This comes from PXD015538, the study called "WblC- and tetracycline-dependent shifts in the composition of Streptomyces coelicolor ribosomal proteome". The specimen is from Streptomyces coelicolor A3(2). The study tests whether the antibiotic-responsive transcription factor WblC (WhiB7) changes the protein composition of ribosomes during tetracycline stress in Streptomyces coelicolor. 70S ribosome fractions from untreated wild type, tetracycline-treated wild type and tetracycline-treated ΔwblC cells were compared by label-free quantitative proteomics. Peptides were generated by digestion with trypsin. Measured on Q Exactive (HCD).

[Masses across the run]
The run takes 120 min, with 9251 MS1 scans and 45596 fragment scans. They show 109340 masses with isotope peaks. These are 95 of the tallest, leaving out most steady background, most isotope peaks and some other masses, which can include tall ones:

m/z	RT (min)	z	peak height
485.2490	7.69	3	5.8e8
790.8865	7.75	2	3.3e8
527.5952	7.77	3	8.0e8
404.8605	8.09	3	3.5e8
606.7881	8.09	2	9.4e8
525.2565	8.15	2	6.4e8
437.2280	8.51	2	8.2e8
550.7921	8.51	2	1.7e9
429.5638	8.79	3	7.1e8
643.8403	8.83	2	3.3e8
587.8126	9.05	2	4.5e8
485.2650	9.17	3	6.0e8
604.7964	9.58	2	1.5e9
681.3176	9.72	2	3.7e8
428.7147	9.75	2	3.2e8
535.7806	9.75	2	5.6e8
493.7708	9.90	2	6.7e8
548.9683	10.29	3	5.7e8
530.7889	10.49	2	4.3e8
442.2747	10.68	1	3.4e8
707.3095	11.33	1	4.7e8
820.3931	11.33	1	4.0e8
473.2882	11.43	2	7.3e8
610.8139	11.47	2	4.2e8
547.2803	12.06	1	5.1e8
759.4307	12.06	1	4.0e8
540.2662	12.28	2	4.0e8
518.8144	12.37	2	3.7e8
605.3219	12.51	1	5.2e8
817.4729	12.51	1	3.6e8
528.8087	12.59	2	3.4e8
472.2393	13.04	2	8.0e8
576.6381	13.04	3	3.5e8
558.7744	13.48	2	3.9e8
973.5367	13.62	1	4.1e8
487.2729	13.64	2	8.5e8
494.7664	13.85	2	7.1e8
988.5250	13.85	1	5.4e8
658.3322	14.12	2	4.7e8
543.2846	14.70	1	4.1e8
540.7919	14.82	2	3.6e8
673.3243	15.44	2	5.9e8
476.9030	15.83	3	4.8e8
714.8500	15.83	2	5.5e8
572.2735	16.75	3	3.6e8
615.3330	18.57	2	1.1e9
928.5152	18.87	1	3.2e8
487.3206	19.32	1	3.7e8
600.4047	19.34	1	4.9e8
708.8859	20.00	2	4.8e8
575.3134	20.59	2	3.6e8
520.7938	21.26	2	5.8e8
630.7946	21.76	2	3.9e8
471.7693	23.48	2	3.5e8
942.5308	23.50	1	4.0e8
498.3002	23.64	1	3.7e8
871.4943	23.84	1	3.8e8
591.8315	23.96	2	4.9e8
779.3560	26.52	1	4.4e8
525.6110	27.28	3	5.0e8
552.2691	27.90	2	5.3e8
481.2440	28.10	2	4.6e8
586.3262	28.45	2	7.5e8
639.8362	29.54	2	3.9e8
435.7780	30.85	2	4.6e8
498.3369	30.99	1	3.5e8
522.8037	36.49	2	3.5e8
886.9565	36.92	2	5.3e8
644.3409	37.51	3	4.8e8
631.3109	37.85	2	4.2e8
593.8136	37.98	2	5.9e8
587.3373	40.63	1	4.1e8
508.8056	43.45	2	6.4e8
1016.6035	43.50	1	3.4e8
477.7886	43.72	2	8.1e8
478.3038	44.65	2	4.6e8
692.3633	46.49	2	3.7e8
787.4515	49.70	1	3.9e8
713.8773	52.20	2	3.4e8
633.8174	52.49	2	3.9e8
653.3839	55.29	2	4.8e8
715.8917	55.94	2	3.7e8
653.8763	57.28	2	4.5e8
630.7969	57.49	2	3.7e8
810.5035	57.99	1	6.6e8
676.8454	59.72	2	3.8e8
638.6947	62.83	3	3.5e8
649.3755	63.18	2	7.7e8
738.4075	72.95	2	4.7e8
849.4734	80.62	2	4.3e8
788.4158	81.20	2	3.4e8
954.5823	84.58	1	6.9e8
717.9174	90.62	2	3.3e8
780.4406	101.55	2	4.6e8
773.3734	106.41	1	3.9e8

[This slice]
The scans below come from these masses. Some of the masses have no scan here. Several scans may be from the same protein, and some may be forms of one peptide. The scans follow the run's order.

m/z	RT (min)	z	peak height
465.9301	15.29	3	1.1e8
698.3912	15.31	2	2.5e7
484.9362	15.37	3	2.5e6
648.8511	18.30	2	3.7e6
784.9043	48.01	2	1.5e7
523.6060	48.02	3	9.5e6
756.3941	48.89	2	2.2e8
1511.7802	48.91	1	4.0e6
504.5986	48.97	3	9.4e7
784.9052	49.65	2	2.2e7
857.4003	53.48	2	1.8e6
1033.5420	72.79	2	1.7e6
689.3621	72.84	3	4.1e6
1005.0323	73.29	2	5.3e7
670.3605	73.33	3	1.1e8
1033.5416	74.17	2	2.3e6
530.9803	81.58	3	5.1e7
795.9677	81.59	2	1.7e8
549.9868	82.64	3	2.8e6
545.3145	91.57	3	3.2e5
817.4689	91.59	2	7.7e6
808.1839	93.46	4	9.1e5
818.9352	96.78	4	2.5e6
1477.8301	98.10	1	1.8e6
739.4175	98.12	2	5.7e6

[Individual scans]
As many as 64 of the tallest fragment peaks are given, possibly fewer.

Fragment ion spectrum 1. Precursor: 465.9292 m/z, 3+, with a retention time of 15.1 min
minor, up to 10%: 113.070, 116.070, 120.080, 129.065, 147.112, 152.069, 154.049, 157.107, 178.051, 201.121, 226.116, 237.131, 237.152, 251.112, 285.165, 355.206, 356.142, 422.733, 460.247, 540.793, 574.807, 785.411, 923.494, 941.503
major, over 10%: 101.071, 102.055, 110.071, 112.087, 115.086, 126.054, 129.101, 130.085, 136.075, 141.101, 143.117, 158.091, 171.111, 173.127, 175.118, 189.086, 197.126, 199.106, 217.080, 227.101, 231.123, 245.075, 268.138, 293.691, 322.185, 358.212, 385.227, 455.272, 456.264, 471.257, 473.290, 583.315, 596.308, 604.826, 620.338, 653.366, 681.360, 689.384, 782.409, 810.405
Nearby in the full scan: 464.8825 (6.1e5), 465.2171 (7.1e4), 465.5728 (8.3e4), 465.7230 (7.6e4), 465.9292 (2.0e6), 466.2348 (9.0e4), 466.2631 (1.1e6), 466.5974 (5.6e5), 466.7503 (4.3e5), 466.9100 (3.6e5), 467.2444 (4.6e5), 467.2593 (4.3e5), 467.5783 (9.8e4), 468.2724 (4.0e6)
Fragment assignments:
175.118,y1 +R
473.290,y4 +AAR
237.152,y4 2+
293.691,y5 2+ +I
358.212,y6 2+ +E
422.733,y7 2+ +E
941.503,y8 +P
471.257,y8 2+
171.111,b2 +GL
455.272,b4 +QR
681.360,b6 +PE
810.405,b7 +E
923.494,b8 +I
157.107,y1-H2O
158.091,y1-NH3
385.227,y3-NH3
456.264,y4-NH3
540.793,y9-NH3 2+
604.826,y10-NH3 2+
143.117,a2
653.366,a6
782.409,a7
460.247,parent-NH3 3+
199.106,internal PE-CO
227.101,internal PE
285.165,internal QR
356.142,internal PEE
101.071,Q immonium
102.055,E immonium
112.087,R-NH3 immonium
Proposed peptide: GLQRPEEIAARR 0.99

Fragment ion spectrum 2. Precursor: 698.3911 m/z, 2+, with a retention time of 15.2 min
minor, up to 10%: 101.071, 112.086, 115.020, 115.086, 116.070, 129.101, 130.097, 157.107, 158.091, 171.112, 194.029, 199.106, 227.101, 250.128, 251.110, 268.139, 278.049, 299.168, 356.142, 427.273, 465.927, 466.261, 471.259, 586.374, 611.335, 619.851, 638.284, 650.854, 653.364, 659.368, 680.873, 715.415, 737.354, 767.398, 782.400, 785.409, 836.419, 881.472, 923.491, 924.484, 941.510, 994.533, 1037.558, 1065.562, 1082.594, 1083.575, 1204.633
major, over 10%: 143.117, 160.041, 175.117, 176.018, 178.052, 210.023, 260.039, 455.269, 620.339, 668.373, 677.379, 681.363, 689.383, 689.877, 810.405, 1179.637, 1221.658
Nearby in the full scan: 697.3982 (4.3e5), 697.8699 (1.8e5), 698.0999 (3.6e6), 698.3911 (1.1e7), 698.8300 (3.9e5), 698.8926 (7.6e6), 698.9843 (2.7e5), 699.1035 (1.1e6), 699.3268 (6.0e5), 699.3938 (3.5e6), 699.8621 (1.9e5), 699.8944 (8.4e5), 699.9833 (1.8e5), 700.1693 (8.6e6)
Same neutral mass as scan 1, in a different charge state and at about the same time. Shared peaks include that scan's b2, b4, b6, b7, b8, y1, y8 and y8 2+.
Fragment assignments:
175.117,y1 +R
586.374,y5
715.415,y6 +E
941.510,y8 +PE
471.259,y8 2+
171.112,b2 +GL
299.168,b3 +Q
455.269,b4 +R
681.363,b6 +PE
810.405,b7 +E
923.491,b8 +I
994.533,b9 +A
1065.562,b10 +A
1221.658,b11 +R
611.335,b11 2+
157.107,y1-H2O
158.091,y1-NH3
924.484,y8-NH3
1204.633,b11-NH3
143.117,a2
427.273,a4
653.364,a6
689.383,parent-H2O 2+
689.877,parent-NH3 2+
199.106,internal PE-CO
227.101,internal PE
356.142,internal PEE
101.071,Q immonium
112.086,R-NH3 immonium
Proposed peptide: GLQRPEEIAARR 0.99

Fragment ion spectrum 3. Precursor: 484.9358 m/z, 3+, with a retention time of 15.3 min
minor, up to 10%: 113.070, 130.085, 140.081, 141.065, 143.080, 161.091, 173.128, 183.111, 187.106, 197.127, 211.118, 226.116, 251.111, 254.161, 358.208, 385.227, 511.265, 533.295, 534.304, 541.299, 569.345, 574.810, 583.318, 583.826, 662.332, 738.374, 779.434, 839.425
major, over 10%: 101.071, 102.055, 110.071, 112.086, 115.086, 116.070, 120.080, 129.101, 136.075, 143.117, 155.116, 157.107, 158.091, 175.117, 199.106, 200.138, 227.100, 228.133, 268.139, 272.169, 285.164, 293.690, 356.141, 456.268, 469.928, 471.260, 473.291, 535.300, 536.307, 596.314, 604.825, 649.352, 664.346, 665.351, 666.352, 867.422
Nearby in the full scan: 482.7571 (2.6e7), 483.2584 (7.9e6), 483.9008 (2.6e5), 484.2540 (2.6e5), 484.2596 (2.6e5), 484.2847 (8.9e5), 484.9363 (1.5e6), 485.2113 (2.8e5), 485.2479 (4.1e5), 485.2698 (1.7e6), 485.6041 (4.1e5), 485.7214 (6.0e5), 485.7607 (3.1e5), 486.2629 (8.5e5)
Against scan 2, this peptide measures about 57.02 Da heavier. The peaks in common include scan 2's y1 and y8 2+. Shifted by that mass: scan 2's b2 to 228.133, b6 to 738.374, b7 to 867.422.
Fragment assignments:
175.117,y1 +R
473.291,y4 +AAR
293.690,y5 2+ +I
358.208,y6 2+ +E
471.260,y8 2+ +PE
228.133,b2 +(cam)-GL
738.374,b6
867.422,b7 +E
157.107,y1-H2O
158.091,y1-NH3
385.227,y3-NH3
456.268,y4-NH3
569.345,y5-NH3
604.825,y10-NH3 2+
200.138,a2
839.425,a7
356.141,internal PEE
101.071,Q immonium
102.055,E immonium
112.086,R-NH3 immonium
Proposed peptide: (cam)-GLQRPEEIAARR 0.70; or none of these 0.30

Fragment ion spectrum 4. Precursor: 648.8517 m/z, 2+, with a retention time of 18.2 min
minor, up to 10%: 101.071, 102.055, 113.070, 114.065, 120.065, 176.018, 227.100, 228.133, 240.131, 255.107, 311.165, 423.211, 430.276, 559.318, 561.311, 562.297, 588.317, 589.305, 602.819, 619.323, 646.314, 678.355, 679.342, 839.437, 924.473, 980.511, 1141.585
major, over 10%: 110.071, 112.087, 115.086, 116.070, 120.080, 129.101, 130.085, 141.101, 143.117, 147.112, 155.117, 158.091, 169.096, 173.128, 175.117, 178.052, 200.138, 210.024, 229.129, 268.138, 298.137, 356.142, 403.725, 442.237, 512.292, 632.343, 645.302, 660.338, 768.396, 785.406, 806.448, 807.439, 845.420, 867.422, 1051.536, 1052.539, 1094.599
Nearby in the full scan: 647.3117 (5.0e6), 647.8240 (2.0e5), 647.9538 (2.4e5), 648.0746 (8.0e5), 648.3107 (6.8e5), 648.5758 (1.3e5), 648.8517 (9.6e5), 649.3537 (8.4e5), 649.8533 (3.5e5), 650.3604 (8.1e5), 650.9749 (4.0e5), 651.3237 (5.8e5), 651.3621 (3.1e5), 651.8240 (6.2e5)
Fragment assignments:
175.117,y1 +R
430.276,y4 +IAA
559.318,y5 +E
785.406,y7 +PE
228.133,b2 +(cam)-GL
512.292,b4 +QR
867.422,b7 +PEE
980.511,b8 +I
1051.536,b9 +A
158.091,y1-NH3
229.129,y2-NH3
1052.539,y9-NH3
200.138,a2
839.437,a7
356.142,internal PEE
101.071,Q immonium
102.055,E immonium
112.087,R-NH3 immonium
Proposed peptide: (cam)-GLQRPEEIAAR 0.70; or none of these 0.30

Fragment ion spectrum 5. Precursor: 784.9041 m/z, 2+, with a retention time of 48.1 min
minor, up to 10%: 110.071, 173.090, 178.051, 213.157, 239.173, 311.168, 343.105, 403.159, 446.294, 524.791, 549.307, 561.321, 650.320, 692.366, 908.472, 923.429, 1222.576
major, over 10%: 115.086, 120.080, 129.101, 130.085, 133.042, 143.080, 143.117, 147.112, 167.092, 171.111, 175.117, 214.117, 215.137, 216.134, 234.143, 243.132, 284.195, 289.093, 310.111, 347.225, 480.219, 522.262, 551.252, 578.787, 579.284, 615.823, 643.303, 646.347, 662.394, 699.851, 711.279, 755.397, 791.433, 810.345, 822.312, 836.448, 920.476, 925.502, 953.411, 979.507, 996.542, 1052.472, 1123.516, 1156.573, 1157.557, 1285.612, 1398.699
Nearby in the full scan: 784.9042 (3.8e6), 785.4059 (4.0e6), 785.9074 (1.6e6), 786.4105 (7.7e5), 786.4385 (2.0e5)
Fragment assignments:
147.112,y1 +K
234.143,y2 +S
347.225,y3 +L
446.294,y4 +V
561.321,y5 +D
755.397,y6 +H(cam)
925.502,y8 +GI
996.542,y9 +A
1156.573,y10 +C(cam)
578.787,y10 2+
1285.612,y11 +E
643.303,y11 2+
1398.699,y12 +L
699.851,y12 2+
171.111,b2 +AV
284.195,b3 +L
1123.516,b10
1222.576,b11 +V
129.101,y1-H2O
130.085,y1-NH3
216.134,y2-H2O
908.472,y8-NH3
979.507,y9-NH3
143.117,a2
213.157,internal VL
215.137,internal LE-CO
243.132,internal LE
289.093,internal C(cam)AG
310.111,internal H(cam)D
403.159,internal LEC(cam)
480.219,internal GIH(cam)D
522.262,internal IH(cam)DV
110.071,H immonium
133.042,C(cam) immonium
579.284,y10 2+ iso1
Proposed peptide: AVLEC(cam)AGIH(cam)DVLSK 0.90

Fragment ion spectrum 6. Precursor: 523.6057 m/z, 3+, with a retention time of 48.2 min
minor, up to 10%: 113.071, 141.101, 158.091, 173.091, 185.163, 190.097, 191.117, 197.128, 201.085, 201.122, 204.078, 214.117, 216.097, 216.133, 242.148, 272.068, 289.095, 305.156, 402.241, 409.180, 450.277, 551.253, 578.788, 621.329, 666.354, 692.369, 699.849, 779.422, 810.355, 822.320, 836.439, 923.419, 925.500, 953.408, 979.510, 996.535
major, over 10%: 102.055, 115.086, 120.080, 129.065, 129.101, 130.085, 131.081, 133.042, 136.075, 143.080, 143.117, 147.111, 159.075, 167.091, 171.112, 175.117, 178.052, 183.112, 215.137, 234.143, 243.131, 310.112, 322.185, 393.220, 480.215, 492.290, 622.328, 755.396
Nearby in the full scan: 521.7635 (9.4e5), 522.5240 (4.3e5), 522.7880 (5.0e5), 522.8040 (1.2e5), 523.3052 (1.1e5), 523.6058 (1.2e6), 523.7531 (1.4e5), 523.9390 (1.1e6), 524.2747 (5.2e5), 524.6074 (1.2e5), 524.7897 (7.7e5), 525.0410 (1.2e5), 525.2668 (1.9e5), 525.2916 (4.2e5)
Same neutral mass as scan 5, at another charge and at about the same time. Shared peaks include scan 5's b2, y1, y2, y6, y8, y9, y10 2+ and y12 2+.
Fragment assignments:
147.111,y1 +K
234.143,y2 +S
755.396,y6
925.500,y8 +GI
996.535,y9 +A
578.788,y10 2+ +C(cam)
699.849,y12 2+ +LE
171.112,b2 +AV
129.101,y1-H2O
130.085,y1-NH3
216.133,y2-H2O
215.137,y4-NH3 2+
979.510,y9-NH3
143.117,a2
242.148,internal AGI
289.095,internal C(cam)AG
409.180,internal H(cam)DV
480.215,internal GIH(cam)D
102.055,E immonium
133.042,C(cam) immonium
Proposed peptide: AVLEC(cam)AGIH(cam)DVLSK 0.65; or AVLEC(cam)AGIHD(cam)VLSK 0.10; or none of these 0.25
The fragments leave the site open.

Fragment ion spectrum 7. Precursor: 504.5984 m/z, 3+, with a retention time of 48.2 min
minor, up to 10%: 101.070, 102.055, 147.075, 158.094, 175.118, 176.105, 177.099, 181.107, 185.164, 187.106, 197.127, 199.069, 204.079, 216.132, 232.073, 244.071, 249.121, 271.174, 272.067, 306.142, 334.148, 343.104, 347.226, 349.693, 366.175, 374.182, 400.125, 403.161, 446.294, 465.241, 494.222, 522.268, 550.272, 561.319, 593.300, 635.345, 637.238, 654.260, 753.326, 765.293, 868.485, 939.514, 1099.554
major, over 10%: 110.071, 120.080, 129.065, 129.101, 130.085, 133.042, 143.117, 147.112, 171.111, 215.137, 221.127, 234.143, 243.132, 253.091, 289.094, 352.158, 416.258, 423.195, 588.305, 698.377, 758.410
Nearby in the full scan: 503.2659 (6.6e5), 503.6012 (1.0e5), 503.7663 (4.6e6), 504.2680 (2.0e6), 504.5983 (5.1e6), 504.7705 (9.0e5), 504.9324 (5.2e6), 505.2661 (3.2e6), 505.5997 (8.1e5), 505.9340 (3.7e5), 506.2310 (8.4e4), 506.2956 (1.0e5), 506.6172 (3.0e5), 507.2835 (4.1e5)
Compared with scan 5, this peptide measures about 57.02 Da lighter. The peaks in common include scan 5's b2, y1, y2, y3, y4 and y5. Moved by the same mass, divided by the ion's charge: scan 5's y6 to 698.377, y8 to 868.485, y9 to 939.514, y10 to 1099.554, y10 2+ to 550.272.
Fragment assignments:
147.112,y1 +K
234.143,y2 +S
347.226,y3 +L
446.294,y4 +V
561.319,y5 +D
698.377,y6 +H
349.693,y6 2+
868.485,y8 +GI
939.514,y9 +A
1099.554,y10 +C(cam)
550.272,y10 2+
171.111,b2 +AV
129.101,y1-H2O
130.085,y1-NH3
216.132,y2-H2O
215.137,y4-NH3 2+
143.117,a2
101.070,internal AG-CO
129.065,internal AG
204.079,internal C(cam)A-CO
232.073,internal C(cam)A
243.132,internal LE
253.091,internal HD
289.094,internal C(cam)AG
352.158,internal HDV
366.175,internal IHD
403.161,internal LEC(cam)
423.195,internal GIHD
465.241,internal IHDV
102.055,E immonium
110.071,H immonium
133.042,C(cam) immonium
Proposed peptide: AVLEC(cam)AGIHDVLSK 0.99
Likely also present: TFGIGDGALR/2 at m/z 503.77, with y1 175.118, b2 249.121, b3 306.142, y4 416.258, y6 588.305, y8 758.410

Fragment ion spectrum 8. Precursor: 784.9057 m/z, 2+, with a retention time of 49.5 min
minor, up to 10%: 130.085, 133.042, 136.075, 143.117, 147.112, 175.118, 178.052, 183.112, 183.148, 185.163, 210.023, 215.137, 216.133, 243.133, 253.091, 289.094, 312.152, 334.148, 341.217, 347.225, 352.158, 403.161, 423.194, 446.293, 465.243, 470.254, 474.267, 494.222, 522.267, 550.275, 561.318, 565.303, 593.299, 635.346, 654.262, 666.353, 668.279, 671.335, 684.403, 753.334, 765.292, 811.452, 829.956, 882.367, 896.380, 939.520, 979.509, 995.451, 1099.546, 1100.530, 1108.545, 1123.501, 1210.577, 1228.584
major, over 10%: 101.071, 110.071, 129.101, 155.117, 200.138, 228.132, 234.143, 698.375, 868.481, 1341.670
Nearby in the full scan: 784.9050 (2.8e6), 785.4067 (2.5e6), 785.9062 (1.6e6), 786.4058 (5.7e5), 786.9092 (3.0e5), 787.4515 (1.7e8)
The same precursor as scan 5. A modification may sit on another residue here, which would move the fragments between the two sites. Recurring here: that scan's b10, y1, y2, y3, y4 and y5.
Fragment assignments:
147.112,y1 +K
234.143,y2 +S
347.225,y3 +L
446.293,y4 +V
561.318,y5 +D
698.375,y6 +H
811.452,y7 +I
868.481,y8 +G
939.520,y9 +A
1099.546,y10 +C(cam)
550.275,y10 2+
1228.584,y11 +E
1341.670,y12 +L
671.335,y12 2+
228.132,b2 +(cam)-AV
341.217,b3 +L
470.254,b4 +E
1123.501,b10
129.101,y1-H2O
130.085,y1-NH3
216.133,y2-H2O
1210.577,y11-H2O
101.071,a1
200.138,a2
215.137,internal LE-CO
243.133,internal LE
253.091,internal HD
289.094,internal C(cam)AG
352.158,internal HDV
403.161,internal LEC(cam)
423.194,internal GIHD
465.243,internal IHDV
110.071,H immonium
133.042,C(cam) immonium
Proposed peptide: (cam)-AVLEC(cam)AGIHDVLSK 0.70; or none of these 0.30

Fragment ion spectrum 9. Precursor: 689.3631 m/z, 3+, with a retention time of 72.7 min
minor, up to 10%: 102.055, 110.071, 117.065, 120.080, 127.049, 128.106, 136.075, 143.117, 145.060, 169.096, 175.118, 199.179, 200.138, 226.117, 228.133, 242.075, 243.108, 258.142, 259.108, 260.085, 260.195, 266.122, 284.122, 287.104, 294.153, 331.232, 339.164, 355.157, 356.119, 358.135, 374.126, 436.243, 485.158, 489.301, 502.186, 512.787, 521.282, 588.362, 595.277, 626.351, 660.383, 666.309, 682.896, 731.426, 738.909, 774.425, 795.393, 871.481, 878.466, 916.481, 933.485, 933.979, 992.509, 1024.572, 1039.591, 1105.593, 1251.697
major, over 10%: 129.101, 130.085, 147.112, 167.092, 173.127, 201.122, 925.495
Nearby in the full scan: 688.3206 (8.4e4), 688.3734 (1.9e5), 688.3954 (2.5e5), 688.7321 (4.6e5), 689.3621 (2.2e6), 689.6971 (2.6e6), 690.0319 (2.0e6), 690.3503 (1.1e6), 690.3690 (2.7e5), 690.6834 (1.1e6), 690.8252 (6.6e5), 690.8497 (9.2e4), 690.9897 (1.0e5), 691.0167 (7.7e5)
Fragment assignments:
147.112,y1 +K
260.195,y2 +L
331.232,y3 +A
660.383,y6 +TVE
731.426,y7 +A
925.495,y8 +H(cam)
1024.572,y9 +V
512.787,y9 2+
1251.697,y11 +NI
626.351,y11 2+
682.896,y12 2+ +I
933.485,y17 2+
201.122,b2 +SL
258.142,b3 +G
129.101,y1-H2O
130.085,y1-NH3
795.393,b15-NH3 2+
173.127,a2
117.065,internal GS-CO
127.049,internal GS-H2O
145.060,internal GS
200.138,internal IN-CO
228.133,internal IN
242.075,internal GSD-H2O
243.108,internal NQ
260.085,internal GSD
266.122,internal H(cam)A
294.153,internal VH(cam)
358.135,internal DNQ
374.126,internal GSDN
521.282,internal NIVH(cam)
102.055,E immonium
110.071,H immonium
Proposed peptide: SLGSDNQINIVH(cam)ATVEALK 0.90

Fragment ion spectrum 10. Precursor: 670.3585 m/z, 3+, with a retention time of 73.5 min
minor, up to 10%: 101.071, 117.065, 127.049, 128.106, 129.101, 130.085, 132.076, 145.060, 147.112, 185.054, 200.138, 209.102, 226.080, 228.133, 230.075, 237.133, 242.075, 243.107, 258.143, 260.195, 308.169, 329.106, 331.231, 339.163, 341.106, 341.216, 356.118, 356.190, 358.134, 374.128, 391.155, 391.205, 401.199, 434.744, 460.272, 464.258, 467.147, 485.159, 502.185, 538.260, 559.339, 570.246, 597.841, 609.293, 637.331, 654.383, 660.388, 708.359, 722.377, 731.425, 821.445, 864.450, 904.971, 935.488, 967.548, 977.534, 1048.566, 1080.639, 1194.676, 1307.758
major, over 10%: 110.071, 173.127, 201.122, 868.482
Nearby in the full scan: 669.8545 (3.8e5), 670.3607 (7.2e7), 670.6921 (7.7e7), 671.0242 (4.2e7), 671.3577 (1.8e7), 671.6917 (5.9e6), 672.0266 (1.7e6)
Relative to scan 9, this peptide measures about 57.01 Da lighter. Recurring here: that scan's b2, b3, y1, y2, y3, y6 and y7. Shifted by that mass, divided by the ion's charge: that scan's y8 to 868.482, y9 to 967.548, y11 to 1194.676, y11 2+ to 597.841, y12 2+ to 654.383.
Fragment assignments:
147.112,y1 +K
260.195,y2 +L
331.231,y3 +A
460.272,y4 +E
559.339,y5 +V
660.388,y6 +T
731.425,y7 +A
868.482,y8 +H
434.744,y8 2+
967.548,y9 +V
1080.639,y10 +I
1194.676,y11 +N
597.841,y11 2+
1307.758,y12 +I
654.383,y12 2+
904.971,y17 2+
201.122,b2 +SL
258.143,b3 +G
129.101,y1-H2O
130.085,y1-NH3
173.127,a2
117.065,internal GS-CO
127.049,internal GS-H2O
145.060,internal GS
200.138,internal IN-CO
209.102,internal HA
228.133,internal IN
230.075,internal DN
237.133,internal VH
243.107,internal NQ
308.169,internal VHA
341.216,internal INI
356.190,internal NQI
358.134,internal DNQ
374.128,internal GSDN
401.199,internal ATVE
464.258,internal NIVH
101.071,Q immonium
110.071,H immonium
Proposed peptide: SLGSDNQINIVHATVEALK 0.99

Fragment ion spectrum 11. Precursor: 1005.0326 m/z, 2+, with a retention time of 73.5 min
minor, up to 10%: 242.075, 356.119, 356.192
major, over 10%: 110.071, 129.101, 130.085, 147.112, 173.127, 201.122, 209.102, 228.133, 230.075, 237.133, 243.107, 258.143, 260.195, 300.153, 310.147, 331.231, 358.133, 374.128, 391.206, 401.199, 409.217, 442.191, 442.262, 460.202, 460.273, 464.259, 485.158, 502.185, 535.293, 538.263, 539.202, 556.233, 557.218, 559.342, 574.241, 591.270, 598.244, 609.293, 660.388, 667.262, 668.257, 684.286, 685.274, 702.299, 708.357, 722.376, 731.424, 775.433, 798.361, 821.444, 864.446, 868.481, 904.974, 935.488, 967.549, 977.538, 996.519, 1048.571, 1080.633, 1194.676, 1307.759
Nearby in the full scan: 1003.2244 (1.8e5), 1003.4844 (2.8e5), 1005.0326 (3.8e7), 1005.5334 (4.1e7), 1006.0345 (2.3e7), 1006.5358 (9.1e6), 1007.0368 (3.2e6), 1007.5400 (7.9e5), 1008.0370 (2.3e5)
Same neutral mass as scan 10, at another charge and at about the same time. Shared peaks include scan 10's y6, y7, y8, y9, y10, y11, y12 and y17 2+.
Fragment assignments:
147.112,y1 +K
260.195,y2 +L
331.231,y3 +A
460.273,y4 +E
559.342,y5 +V
660.388,y6 +T
731.424,y7 +A
868.481,y8 +H
967.549,y9 +V
1080.633,y10 +I
1194.676,y11 +N
1307.759,y12 +I
775.433,y14 2+ +NQ
904.974,y17 2+ +GSD
201.122,b2 +SL
258.143,b3 +G
460.202,b5 +SD
574.241,b6 +N
702.299,b7 +Q
129.101,y1-H2O
130.085,y1-NH3
442.262,y4-H2O
442.191,b5-H2O
556.233,b6-H2O
557.218,b6-NH3
684.286,b7-H2O
685.274,b7-NH3
798.361,b8-NH3
173.127,a2
996.519,parent-NH3 2+
209.102,internal HA
228.133,internal IN
230.075,internal DN
237.133,internal VH
243.107,internal NQ
300.153,internal VEA
310.147,internal HAT
356.192,internal NQI
358.133,internal DNQ
374.128,internal GSDN
401.199,internal ATVE
409.217,internal VHAT
464.259,internal NIVH
110.071,H immonium
Proposed peptide: SLGSDNQINIVHATVEALK 0.99

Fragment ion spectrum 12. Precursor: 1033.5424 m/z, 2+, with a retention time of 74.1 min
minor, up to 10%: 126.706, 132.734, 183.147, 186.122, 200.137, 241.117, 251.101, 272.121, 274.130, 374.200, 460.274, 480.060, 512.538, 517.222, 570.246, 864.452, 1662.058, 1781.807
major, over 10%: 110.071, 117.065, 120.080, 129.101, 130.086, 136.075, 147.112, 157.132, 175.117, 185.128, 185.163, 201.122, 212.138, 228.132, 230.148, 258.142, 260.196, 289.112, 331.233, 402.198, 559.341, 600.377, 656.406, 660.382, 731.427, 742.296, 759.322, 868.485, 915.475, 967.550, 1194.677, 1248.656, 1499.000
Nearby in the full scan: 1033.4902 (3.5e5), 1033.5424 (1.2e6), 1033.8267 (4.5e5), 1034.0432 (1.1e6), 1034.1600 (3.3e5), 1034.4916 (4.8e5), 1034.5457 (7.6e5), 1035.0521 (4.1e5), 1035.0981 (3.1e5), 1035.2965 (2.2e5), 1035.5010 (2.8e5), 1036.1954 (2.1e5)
The same neutral mass as scan 9, in a different charge state. A modification may sit on another residue here, which would move the fragments between the two sites. Recurring here: scan 9's y1, y2, y3, y6 and y7.
Fragment assignments:
147.112,y1 +K
260.196,y2 +L
331.233,y3 +A
460.274,y4 +E
559.341,y5 +V
660.382,y6 +T
731.427,y7 +A
868.485,y8 +H
967.550,y9 +V
1194.677,y11 +NI
258.142,b2 +(cam)-SL
402.198,b4 +GS
517.222,b5 +D
759.322,b7 +NQ
129.101,y1-H2O
130.086,y1-NH3
742.296,b7-NH3
117.065,a1
230.148,a2
374.200,a4
157.132,internal AL-CO
185.128,internal AL
200.137,internal IN-CO
201.122,internal TV
228.132,internal IN
110.071,H immonium
Proposed peptide: (cam)-SLGSDNQINIVHATVEALK 0.55; or none of these 0.45

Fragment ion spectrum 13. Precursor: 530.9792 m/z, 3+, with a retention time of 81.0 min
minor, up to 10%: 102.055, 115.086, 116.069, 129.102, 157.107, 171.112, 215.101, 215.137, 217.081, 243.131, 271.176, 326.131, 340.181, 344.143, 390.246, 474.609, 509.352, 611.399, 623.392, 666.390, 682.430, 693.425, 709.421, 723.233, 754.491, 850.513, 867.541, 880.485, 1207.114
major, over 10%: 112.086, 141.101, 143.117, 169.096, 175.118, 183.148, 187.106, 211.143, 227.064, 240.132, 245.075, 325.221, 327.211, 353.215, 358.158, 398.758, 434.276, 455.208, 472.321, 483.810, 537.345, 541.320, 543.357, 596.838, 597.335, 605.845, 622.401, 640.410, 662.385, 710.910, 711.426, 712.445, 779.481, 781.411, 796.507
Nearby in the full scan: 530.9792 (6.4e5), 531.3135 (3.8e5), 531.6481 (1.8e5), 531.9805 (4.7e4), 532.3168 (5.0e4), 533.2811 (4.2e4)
Fragment assignments: none
Proposed peptide: not identified

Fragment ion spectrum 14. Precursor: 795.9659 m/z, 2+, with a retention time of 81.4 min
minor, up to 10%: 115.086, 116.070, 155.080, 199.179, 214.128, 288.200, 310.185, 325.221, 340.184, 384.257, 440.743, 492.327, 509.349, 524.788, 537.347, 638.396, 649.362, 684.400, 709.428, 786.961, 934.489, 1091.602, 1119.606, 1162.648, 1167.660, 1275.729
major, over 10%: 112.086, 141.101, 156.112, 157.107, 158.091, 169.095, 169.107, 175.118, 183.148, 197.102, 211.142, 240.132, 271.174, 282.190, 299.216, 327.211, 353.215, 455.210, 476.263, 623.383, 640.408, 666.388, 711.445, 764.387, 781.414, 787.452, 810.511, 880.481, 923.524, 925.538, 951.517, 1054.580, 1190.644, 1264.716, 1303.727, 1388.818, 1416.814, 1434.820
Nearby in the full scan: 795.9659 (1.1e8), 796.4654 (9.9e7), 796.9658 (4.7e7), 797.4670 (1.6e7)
Fragment assignments:
175.118,y1 +R
288.200,y2 +L
640.408,y6
711.445,y7 +A
810.511,y8 +V
925.538,y9 +D
1054.580,y10 +E
1167.660,y11 +L
1264.716,y12 +P
1434.820,y14 +GL
214.128,b2 +RG
327.211,b3 +L
537.347,b5 +PL
666.388,b6 +E
781.414,b7 +D
880.481,b8 +V
440.743,b8 2+
951.517,b9 +A
476.263,b9 2+
524.788,b10 2+ +P
1119.606,b11 +A
1190.644,b12 +A
1303.727,b13 +L
1416.814,b14 +L
157.107,y1-H2O
158.091,y1-NH3
271.174,y2-NH3
384.257,y3-NH3
623.383,y6-NH3
197.102,b2-NH3
310.185,b3-NH3
649.362,b6-NH3
764.387,b7-NH3
934.489,b9-NH3
299.216,a3
509.349,a5
638.396,a6
923.524,a9
1162.648,a12
1275.729,a13
1388.818,a14
786.961,parent-H2O 2+
787.452,parent-NH3 2+
141.101,internal AP-CO
169.095,internal AP
183.148,internal LP-CO
211.142,internal LP
240.132,internal APA
340.184,internal PLE
353.215,internal PAAL
455.210,internal PLED
112.086,R-NH3 immonium
Proposed peptide: RGLPLEDVAPAALLR 0.99

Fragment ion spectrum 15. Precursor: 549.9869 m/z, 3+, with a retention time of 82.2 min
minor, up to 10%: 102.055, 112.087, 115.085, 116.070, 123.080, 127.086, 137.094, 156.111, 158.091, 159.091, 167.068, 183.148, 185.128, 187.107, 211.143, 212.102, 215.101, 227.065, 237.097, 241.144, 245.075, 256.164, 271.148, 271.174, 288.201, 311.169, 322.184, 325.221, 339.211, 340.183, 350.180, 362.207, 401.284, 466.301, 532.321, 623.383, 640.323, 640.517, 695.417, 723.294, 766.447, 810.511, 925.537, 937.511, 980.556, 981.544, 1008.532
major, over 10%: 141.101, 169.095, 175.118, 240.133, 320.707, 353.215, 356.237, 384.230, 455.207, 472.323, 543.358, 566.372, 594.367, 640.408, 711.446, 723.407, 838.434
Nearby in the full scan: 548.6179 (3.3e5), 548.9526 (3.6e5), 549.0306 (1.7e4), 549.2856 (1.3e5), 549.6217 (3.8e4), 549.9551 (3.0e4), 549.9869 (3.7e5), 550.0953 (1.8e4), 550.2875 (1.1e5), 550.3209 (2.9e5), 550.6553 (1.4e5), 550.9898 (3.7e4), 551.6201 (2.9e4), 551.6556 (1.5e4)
Relative to scan 14, the neutral mass is about 57.02 Da heavier. Shared peaks include that scan's y1, y2, y6, y7, y8 and y9. Moved by the same mass: that scan's b2 to 271.148, b3 to 384.230, b5 to 594.367, b6 to 723.407, b7 to 838.434.
Fragment assignments:
175.118,y1 +R
288.201,y2 +L
401.284,y3 +L
472.323,y4 +A
543.358,y5 +A
640.408,y6 +P
320.707,y6 2+
711.446,y7 +A
810.511,y8 +V
925.537,y9 +D
271.148,b2 +(cam)-RG
384.230,b3 +L
241.144,b4 2+ +P
594.367,b5 +L
723.407,b6 +E
362.207,b6 2+
838.434,b7 +D
937.511,b8 +V
1008.532,b9 +A
158.091,y1-NH3
271.174,y2-NH3
623.383,y6-NH3
356.237,a3
566.372,a5
695.417,a6
141.101,internal AP-CO
169.095,internal AP
183.148,internal LP-CO
185.128,internal AL
187.107,internal DV-CO
211.143,internal LP
215.101,internal DV
227.065,internal ED-H2O
240.133,internal APA
245.075,internal ED
256.164,internal AAL
311.169,internal APAA
340.183,internal PLE
353.215,internal PAAL
455.207,internal PLED
466.301,internal PAALL
102.055,E immonium
112.087,R-NH3 immonium
Proposed peptide: (cam)-RGLPLEDVAPAALLR 0.75; or none of these 0.25

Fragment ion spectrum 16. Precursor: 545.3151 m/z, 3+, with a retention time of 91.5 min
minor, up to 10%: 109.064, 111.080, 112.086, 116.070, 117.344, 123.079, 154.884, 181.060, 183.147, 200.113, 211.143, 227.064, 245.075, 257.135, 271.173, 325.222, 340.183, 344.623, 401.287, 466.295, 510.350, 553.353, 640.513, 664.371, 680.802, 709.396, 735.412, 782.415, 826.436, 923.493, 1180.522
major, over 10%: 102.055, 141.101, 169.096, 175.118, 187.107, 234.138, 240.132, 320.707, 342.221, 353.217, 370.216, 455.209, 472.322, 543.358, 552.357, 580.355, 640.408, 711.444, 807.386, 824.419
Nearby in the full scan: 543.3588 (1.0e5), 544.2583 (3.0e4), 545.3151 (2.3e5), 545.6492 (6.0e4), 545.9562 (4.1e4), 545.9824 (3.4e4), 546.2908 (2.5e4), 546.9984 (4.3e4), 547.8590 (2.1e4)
Against scan 14, this peptide measures about 43.01 Da heavier. Recurring here: that scan's y1, y6 and y7. Moved by the same mass: that scan's b2 to 257.135, b3 to 370.216, b5 to 580.355, b6 to 709.396, b7 to 824.419.
Fragment assignments:
175.118,y1 +R
401.287,y3 +LL
472.322,y4 +A
543.358,y5 +A
640.408,y6 +P
320.707,y6 2+
711.444,y7 +A
200.113,b1 +(carb)-R
257.135,b2 +G
370.216,b3 +L
234.138,b4 2+ +P
580.355,b5 +L
709.396,b6 +E
824.419,b7 +D
923.493,b8 +V
271.173,y2-NH3
807.386,b7-NH3
342.221,a3
552.357,a5
141.101,internal AP-CO
169.096,internal AP
183.147,internal LP-CO
211.143,internal LP
227.064,internal ED-H2O
240.132,internal APA
245.075,internal ED
340.183,internal PLE
353.217,internal PAAL
455.209,internal PLED
102.055,E immonium
112.086,R-NH3 immonium
Proposed peptide: (carb)-RGLPLEDVAPAALLR 0.90

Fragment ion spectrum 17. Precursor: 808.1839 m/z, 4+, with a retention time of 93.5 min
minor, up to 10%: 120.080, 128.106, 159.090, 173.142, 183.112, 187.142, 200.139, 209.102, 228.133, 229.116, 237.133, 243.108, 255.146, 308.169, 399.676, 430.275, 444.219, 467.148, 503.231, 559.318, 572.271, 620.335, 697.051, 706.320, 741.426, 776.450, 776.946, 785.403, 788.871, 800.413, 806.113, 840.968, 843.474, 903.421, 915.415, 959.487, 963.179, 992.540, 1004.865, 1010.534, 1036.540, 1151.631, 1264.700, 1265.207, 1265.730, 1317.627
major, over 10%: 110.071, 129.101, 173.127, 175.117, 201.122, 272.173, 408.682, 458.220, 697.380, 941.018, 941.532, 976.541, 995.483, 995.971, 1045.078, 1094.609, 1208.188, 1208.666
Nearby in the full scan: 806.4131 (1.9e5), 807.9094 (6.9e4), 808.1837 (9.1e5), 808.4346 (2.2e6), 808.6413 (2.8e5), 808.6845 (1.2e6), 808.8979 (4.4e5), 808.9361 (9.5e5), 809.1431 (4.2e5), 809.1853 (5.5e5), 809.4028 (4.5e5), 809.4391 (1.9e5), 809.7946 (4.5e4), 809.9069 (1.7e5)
Compared with scan 9, this peptide measures about 1163.64 Da heavier. The peaks in common include that scan's b2. Shifted by that mass, divided by the ion's charge: scan 9's y9 2+ to 1094.609 (y20 2+ here), y11 2+ to 1208.188 (y22 2+ here), y12 2+ to 1264.700 (y23 2+ here).
Fragment assignments:
175.117,y1 +R
430.275,y4 +IAA
559.318,y5 +E
785.403,y7 +PE
620.335,y11 2+
776.450,y14 2+ +ALK
840.968,y15 2+ +E
941.018,y17 2+ +TV
976.541,y18 2+ +A
1045.078,y19 2+ +H
697.051,y19 3+
1094.609,y20 2+ +V
1208.188,y22 2+ +NI
1264.700,y23 2+ +I
843.474,y23 3+
1010.534,y28 3+
201.122,b2 +SL
1036.540,y19-NH3 2+
183.112,b2-H2O
173.127,a2
200.139,internal IN-CO
209.102,internal HA
228.133,internal IN
229.116,internal VE
237.133,internal VH
243.108,internal NQ
308.169,internal VHA
110.071,H immonium
697.380,y19 3+ iso1
1265.207,y23 2+ iso1
Proposed peptide: SLGSDNQINIVHATVEALKGLQRPEEIAAR 0.99

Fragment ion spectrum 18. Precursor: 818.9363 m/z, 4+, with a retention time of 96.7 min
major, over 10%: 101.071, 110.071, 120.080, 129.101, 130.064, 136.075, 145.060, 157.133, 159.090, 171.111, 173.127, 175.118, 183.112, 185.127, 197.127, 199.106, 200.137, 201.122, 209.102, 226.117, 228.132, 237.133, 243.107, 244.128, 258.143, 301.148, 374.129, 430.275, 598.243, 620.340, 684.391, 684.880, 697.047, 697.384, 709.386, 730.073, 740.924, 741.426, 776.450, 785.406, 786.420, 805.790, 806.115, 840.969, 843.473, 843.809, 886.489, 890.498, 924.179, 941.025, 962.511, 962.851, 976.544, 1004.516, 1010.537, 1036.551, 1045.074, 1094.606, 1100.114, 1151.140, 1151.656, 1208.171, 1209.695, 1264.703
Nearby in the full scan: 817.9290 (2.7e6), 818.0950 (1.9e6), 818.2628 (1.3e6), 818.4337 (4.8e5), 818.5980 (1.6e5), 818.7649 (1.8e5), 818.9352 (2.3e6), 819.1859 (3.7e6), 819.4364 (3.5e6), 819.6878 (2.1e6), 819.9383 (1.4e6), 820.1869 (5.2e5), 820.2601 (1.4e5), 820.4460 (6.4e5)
Fragment assignments:
175.118,y1 +R
430.275,y4 +IAA
785.406,y7 +PEE
620.340,y11 2+
684.391,y12 2+ +K
740.924,y13 2+ +L
776.450,y14 2+ +A
840.969,y15 2+ +E
890.498,y16 2+ +V
941.025,y17 2+ +T
976.544,y18 2+ +A
1045.074,y19 2+ +H
697.047,y19 3+
1094.606,y20 2+ +V
730.073,y20 3+
1151.140,y21 2+ +I
1208.171,y22 2+ +N
805.790,y22 3+
1264.703,y23 2+ +I
843.473,y23 3+
924.179,y25 3+ +NQ
962.511,y26 3+ +D
1010.537,y28 3+ +GS
786.420,y29 4+ +L
244.128,b2 +(carb)-SL
301.148,b3 +G
1036.551,y19-NH3 2+
226.117,b2-H2O
145.060,internal GS
157.133,internal AL-CO
171.111,internal LG
173.127,internal TV-CO
183.112,internal TV-H2O
185.127,internal AL
200.137,internal IN-CO
201.122,internal TV
209.102,internal HA
228.132,internal IN
237.133,internal VH
243.107,internal NQ
258.143,internal LGS
374.129,internal GSDN
101.071,Q immonium
110.071,H immonium
697.384,y19 3+ iso1
741.426,y13 2+ iso1
843.809,y23 3+ iso1
962.851,y26 3+ iso1
Proposed peptide: (carb)-SLGSDNQINIVHATVEALKGLQRPEEIAAR 0.30; or none of these 0.70

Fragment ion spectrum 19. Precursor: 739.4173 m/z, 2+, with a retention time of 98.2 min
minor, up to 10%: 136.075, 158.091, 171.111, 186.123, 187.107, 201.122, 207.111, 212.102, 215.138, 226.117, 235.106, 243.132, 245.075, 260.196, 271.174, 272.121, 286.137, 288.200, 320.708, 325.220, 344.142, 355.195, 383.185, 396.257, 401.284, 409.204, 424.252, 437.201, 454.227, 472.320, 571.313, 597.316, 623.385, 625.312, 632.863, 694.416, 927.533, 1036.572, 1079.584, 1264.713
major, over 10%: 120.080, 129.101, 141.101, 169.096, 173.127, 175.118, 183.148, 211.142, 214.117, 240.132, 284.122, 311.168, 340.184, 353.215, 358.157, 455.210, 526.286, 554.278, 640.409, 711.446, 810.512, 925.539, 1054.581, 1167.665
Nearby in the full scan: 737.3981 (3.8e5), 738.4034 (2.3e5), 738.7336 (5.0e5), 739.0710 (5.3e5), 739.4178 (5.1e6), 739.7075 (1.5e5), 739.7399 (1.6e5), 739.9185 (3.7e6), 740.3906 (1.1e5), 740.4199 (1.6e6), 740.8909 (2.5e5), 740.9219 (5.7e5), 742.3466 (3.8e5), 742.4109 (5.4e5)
Relative to scan 16, this peptide measures about 156.10 Da lighter. Recurring here: scan 16's y1, y3, y4, y6 and y7. Shifted by that mass: that scan's b3 to 214.117 (b2 here), b5 to 424.252 (b4 here).
Fragment assignments:
175.118,y1 +R
288.200,y2 +L
401.284,y3 +L
472.320,y4 +A
640.409,y6 +PA
711.446,y7 +A
810.512,y8 +V
925.539,y9 +D
1054.581,y10 +E
1167.665,y11 +L
1264.713,y12 +P
632.863,y12 2+
214.117,b2 +(carb)-GL
311.168,b3 +P
424.252,b4 +L
158.091,y1-NH3
271.174,y2-NH3
623.385,y6-NH3
694.416,y7-NH3
1036.572,y10-H2O
186.123,a2
396.257,a4
141.101,internal AP-CO
169.096,internal AP
171.111,internal VA
183.148,internal LP-CO
211.142,internal LP
215.138,internal LE-CO
240.132,internal APA
243.132,internal LE
245.075,internal ED
286.137,internal DVA
340.184,internal PLE
344.142,internal EDV
353.215,internal PAAL
358.157,internal LED
455.210,internal PLED
554.278,internal PLEDV
625.312,internal PLEDVA
Proposed peptide: (carb)-GLPLEDVAPAALLR 0.85; or none of these 0.15

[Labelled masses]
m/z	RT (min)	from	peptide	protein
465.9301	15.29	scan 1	GLQRPEEIAARR	rpsE
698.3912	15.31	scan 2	GLQRPEEIAARR	rpsE
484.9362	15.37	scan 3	(cam)-GLQRPEEIAARR (uncertain)	rpsE, if the peptide is right
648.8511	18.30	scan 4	(cam)-GLQRPEEIAAR (uncertain)	rpsE, if the peptide is right
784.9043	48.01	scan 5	AVLEC(cam)AGIH(cam)DVLSK	rpsE
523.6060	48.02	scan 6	AVLEC(cam)AGIH(cam)DVLSK (uncertain)	rpsE, if the peptide is right
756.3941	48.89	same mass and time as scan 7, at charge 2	AVLEC(cam)AGIHDVLSK	rpsE
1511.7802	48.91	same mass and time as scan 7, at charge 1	AVLEC(cam)AGIHDVLSK	rpsE
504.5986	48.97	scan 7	AVLEC(cam)AGIHDVLSK	rpsE
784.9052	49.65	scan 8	(cam)-AVLEC(cam)AGIHDVLSK (uncertain)	rpsE, if the peptide is right
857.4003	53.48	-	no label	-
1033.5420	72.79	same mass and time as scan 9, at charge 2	SLGSDNQINIVH(cam)ATVEALK	rpsE
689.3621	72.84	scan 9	SLGSDNQINIVH(cam)ATVEALK	rpsE
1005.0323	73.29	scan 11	SLGSDNQINIVHATVEALK	rpsE
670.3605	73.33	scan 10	SLGSDNQINIVHATVEALK	rpsE
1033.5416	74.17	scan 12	(cam)-SLGSDNQINIVHATVEALK (uncertain)	rpsE, if the peptide is right
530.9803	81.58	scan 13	no label	-
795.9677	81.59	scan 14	RGLPLEDVAPAALLR	rpsE
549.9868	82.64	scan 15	(cam)-RGLPLEDVAPAALLR (uncertain)	rpsE, if the peptide is right
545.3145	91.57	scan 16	(carb)-RGLPLEDVAPAALLR	rpsE
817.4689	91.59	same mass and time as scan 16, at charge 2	(carb)-RGLPLEDVAPAALLR	rpsE
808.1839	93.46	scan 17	SLGSDNQINIVHATVEALKGLQRPEEIAAR	rpsE
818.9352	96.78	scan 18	(carb)-SLGSDNQINIVHATVEALKGLQRPEEIAAR (only a guess)	rpsE, if the peptide is right
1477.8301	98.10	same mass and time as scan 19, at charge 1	(carb)-GLPLEDVAPAALLR	rpsE
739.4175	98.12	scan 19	(carb)-GLPLEDVAPAALLR	rpsE

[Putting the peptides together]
- Scans 1, 2, 5, 7, 9, 10, 11, 14, 16, 17 and 19: 6 peptides of Small ribosomal subunit protein uS5 (rpsE, P46790). These scans cover residues 136-194 of its 201 residues. Scans 3, 4, 6, 8, 12, 15 and 18 may belong here too.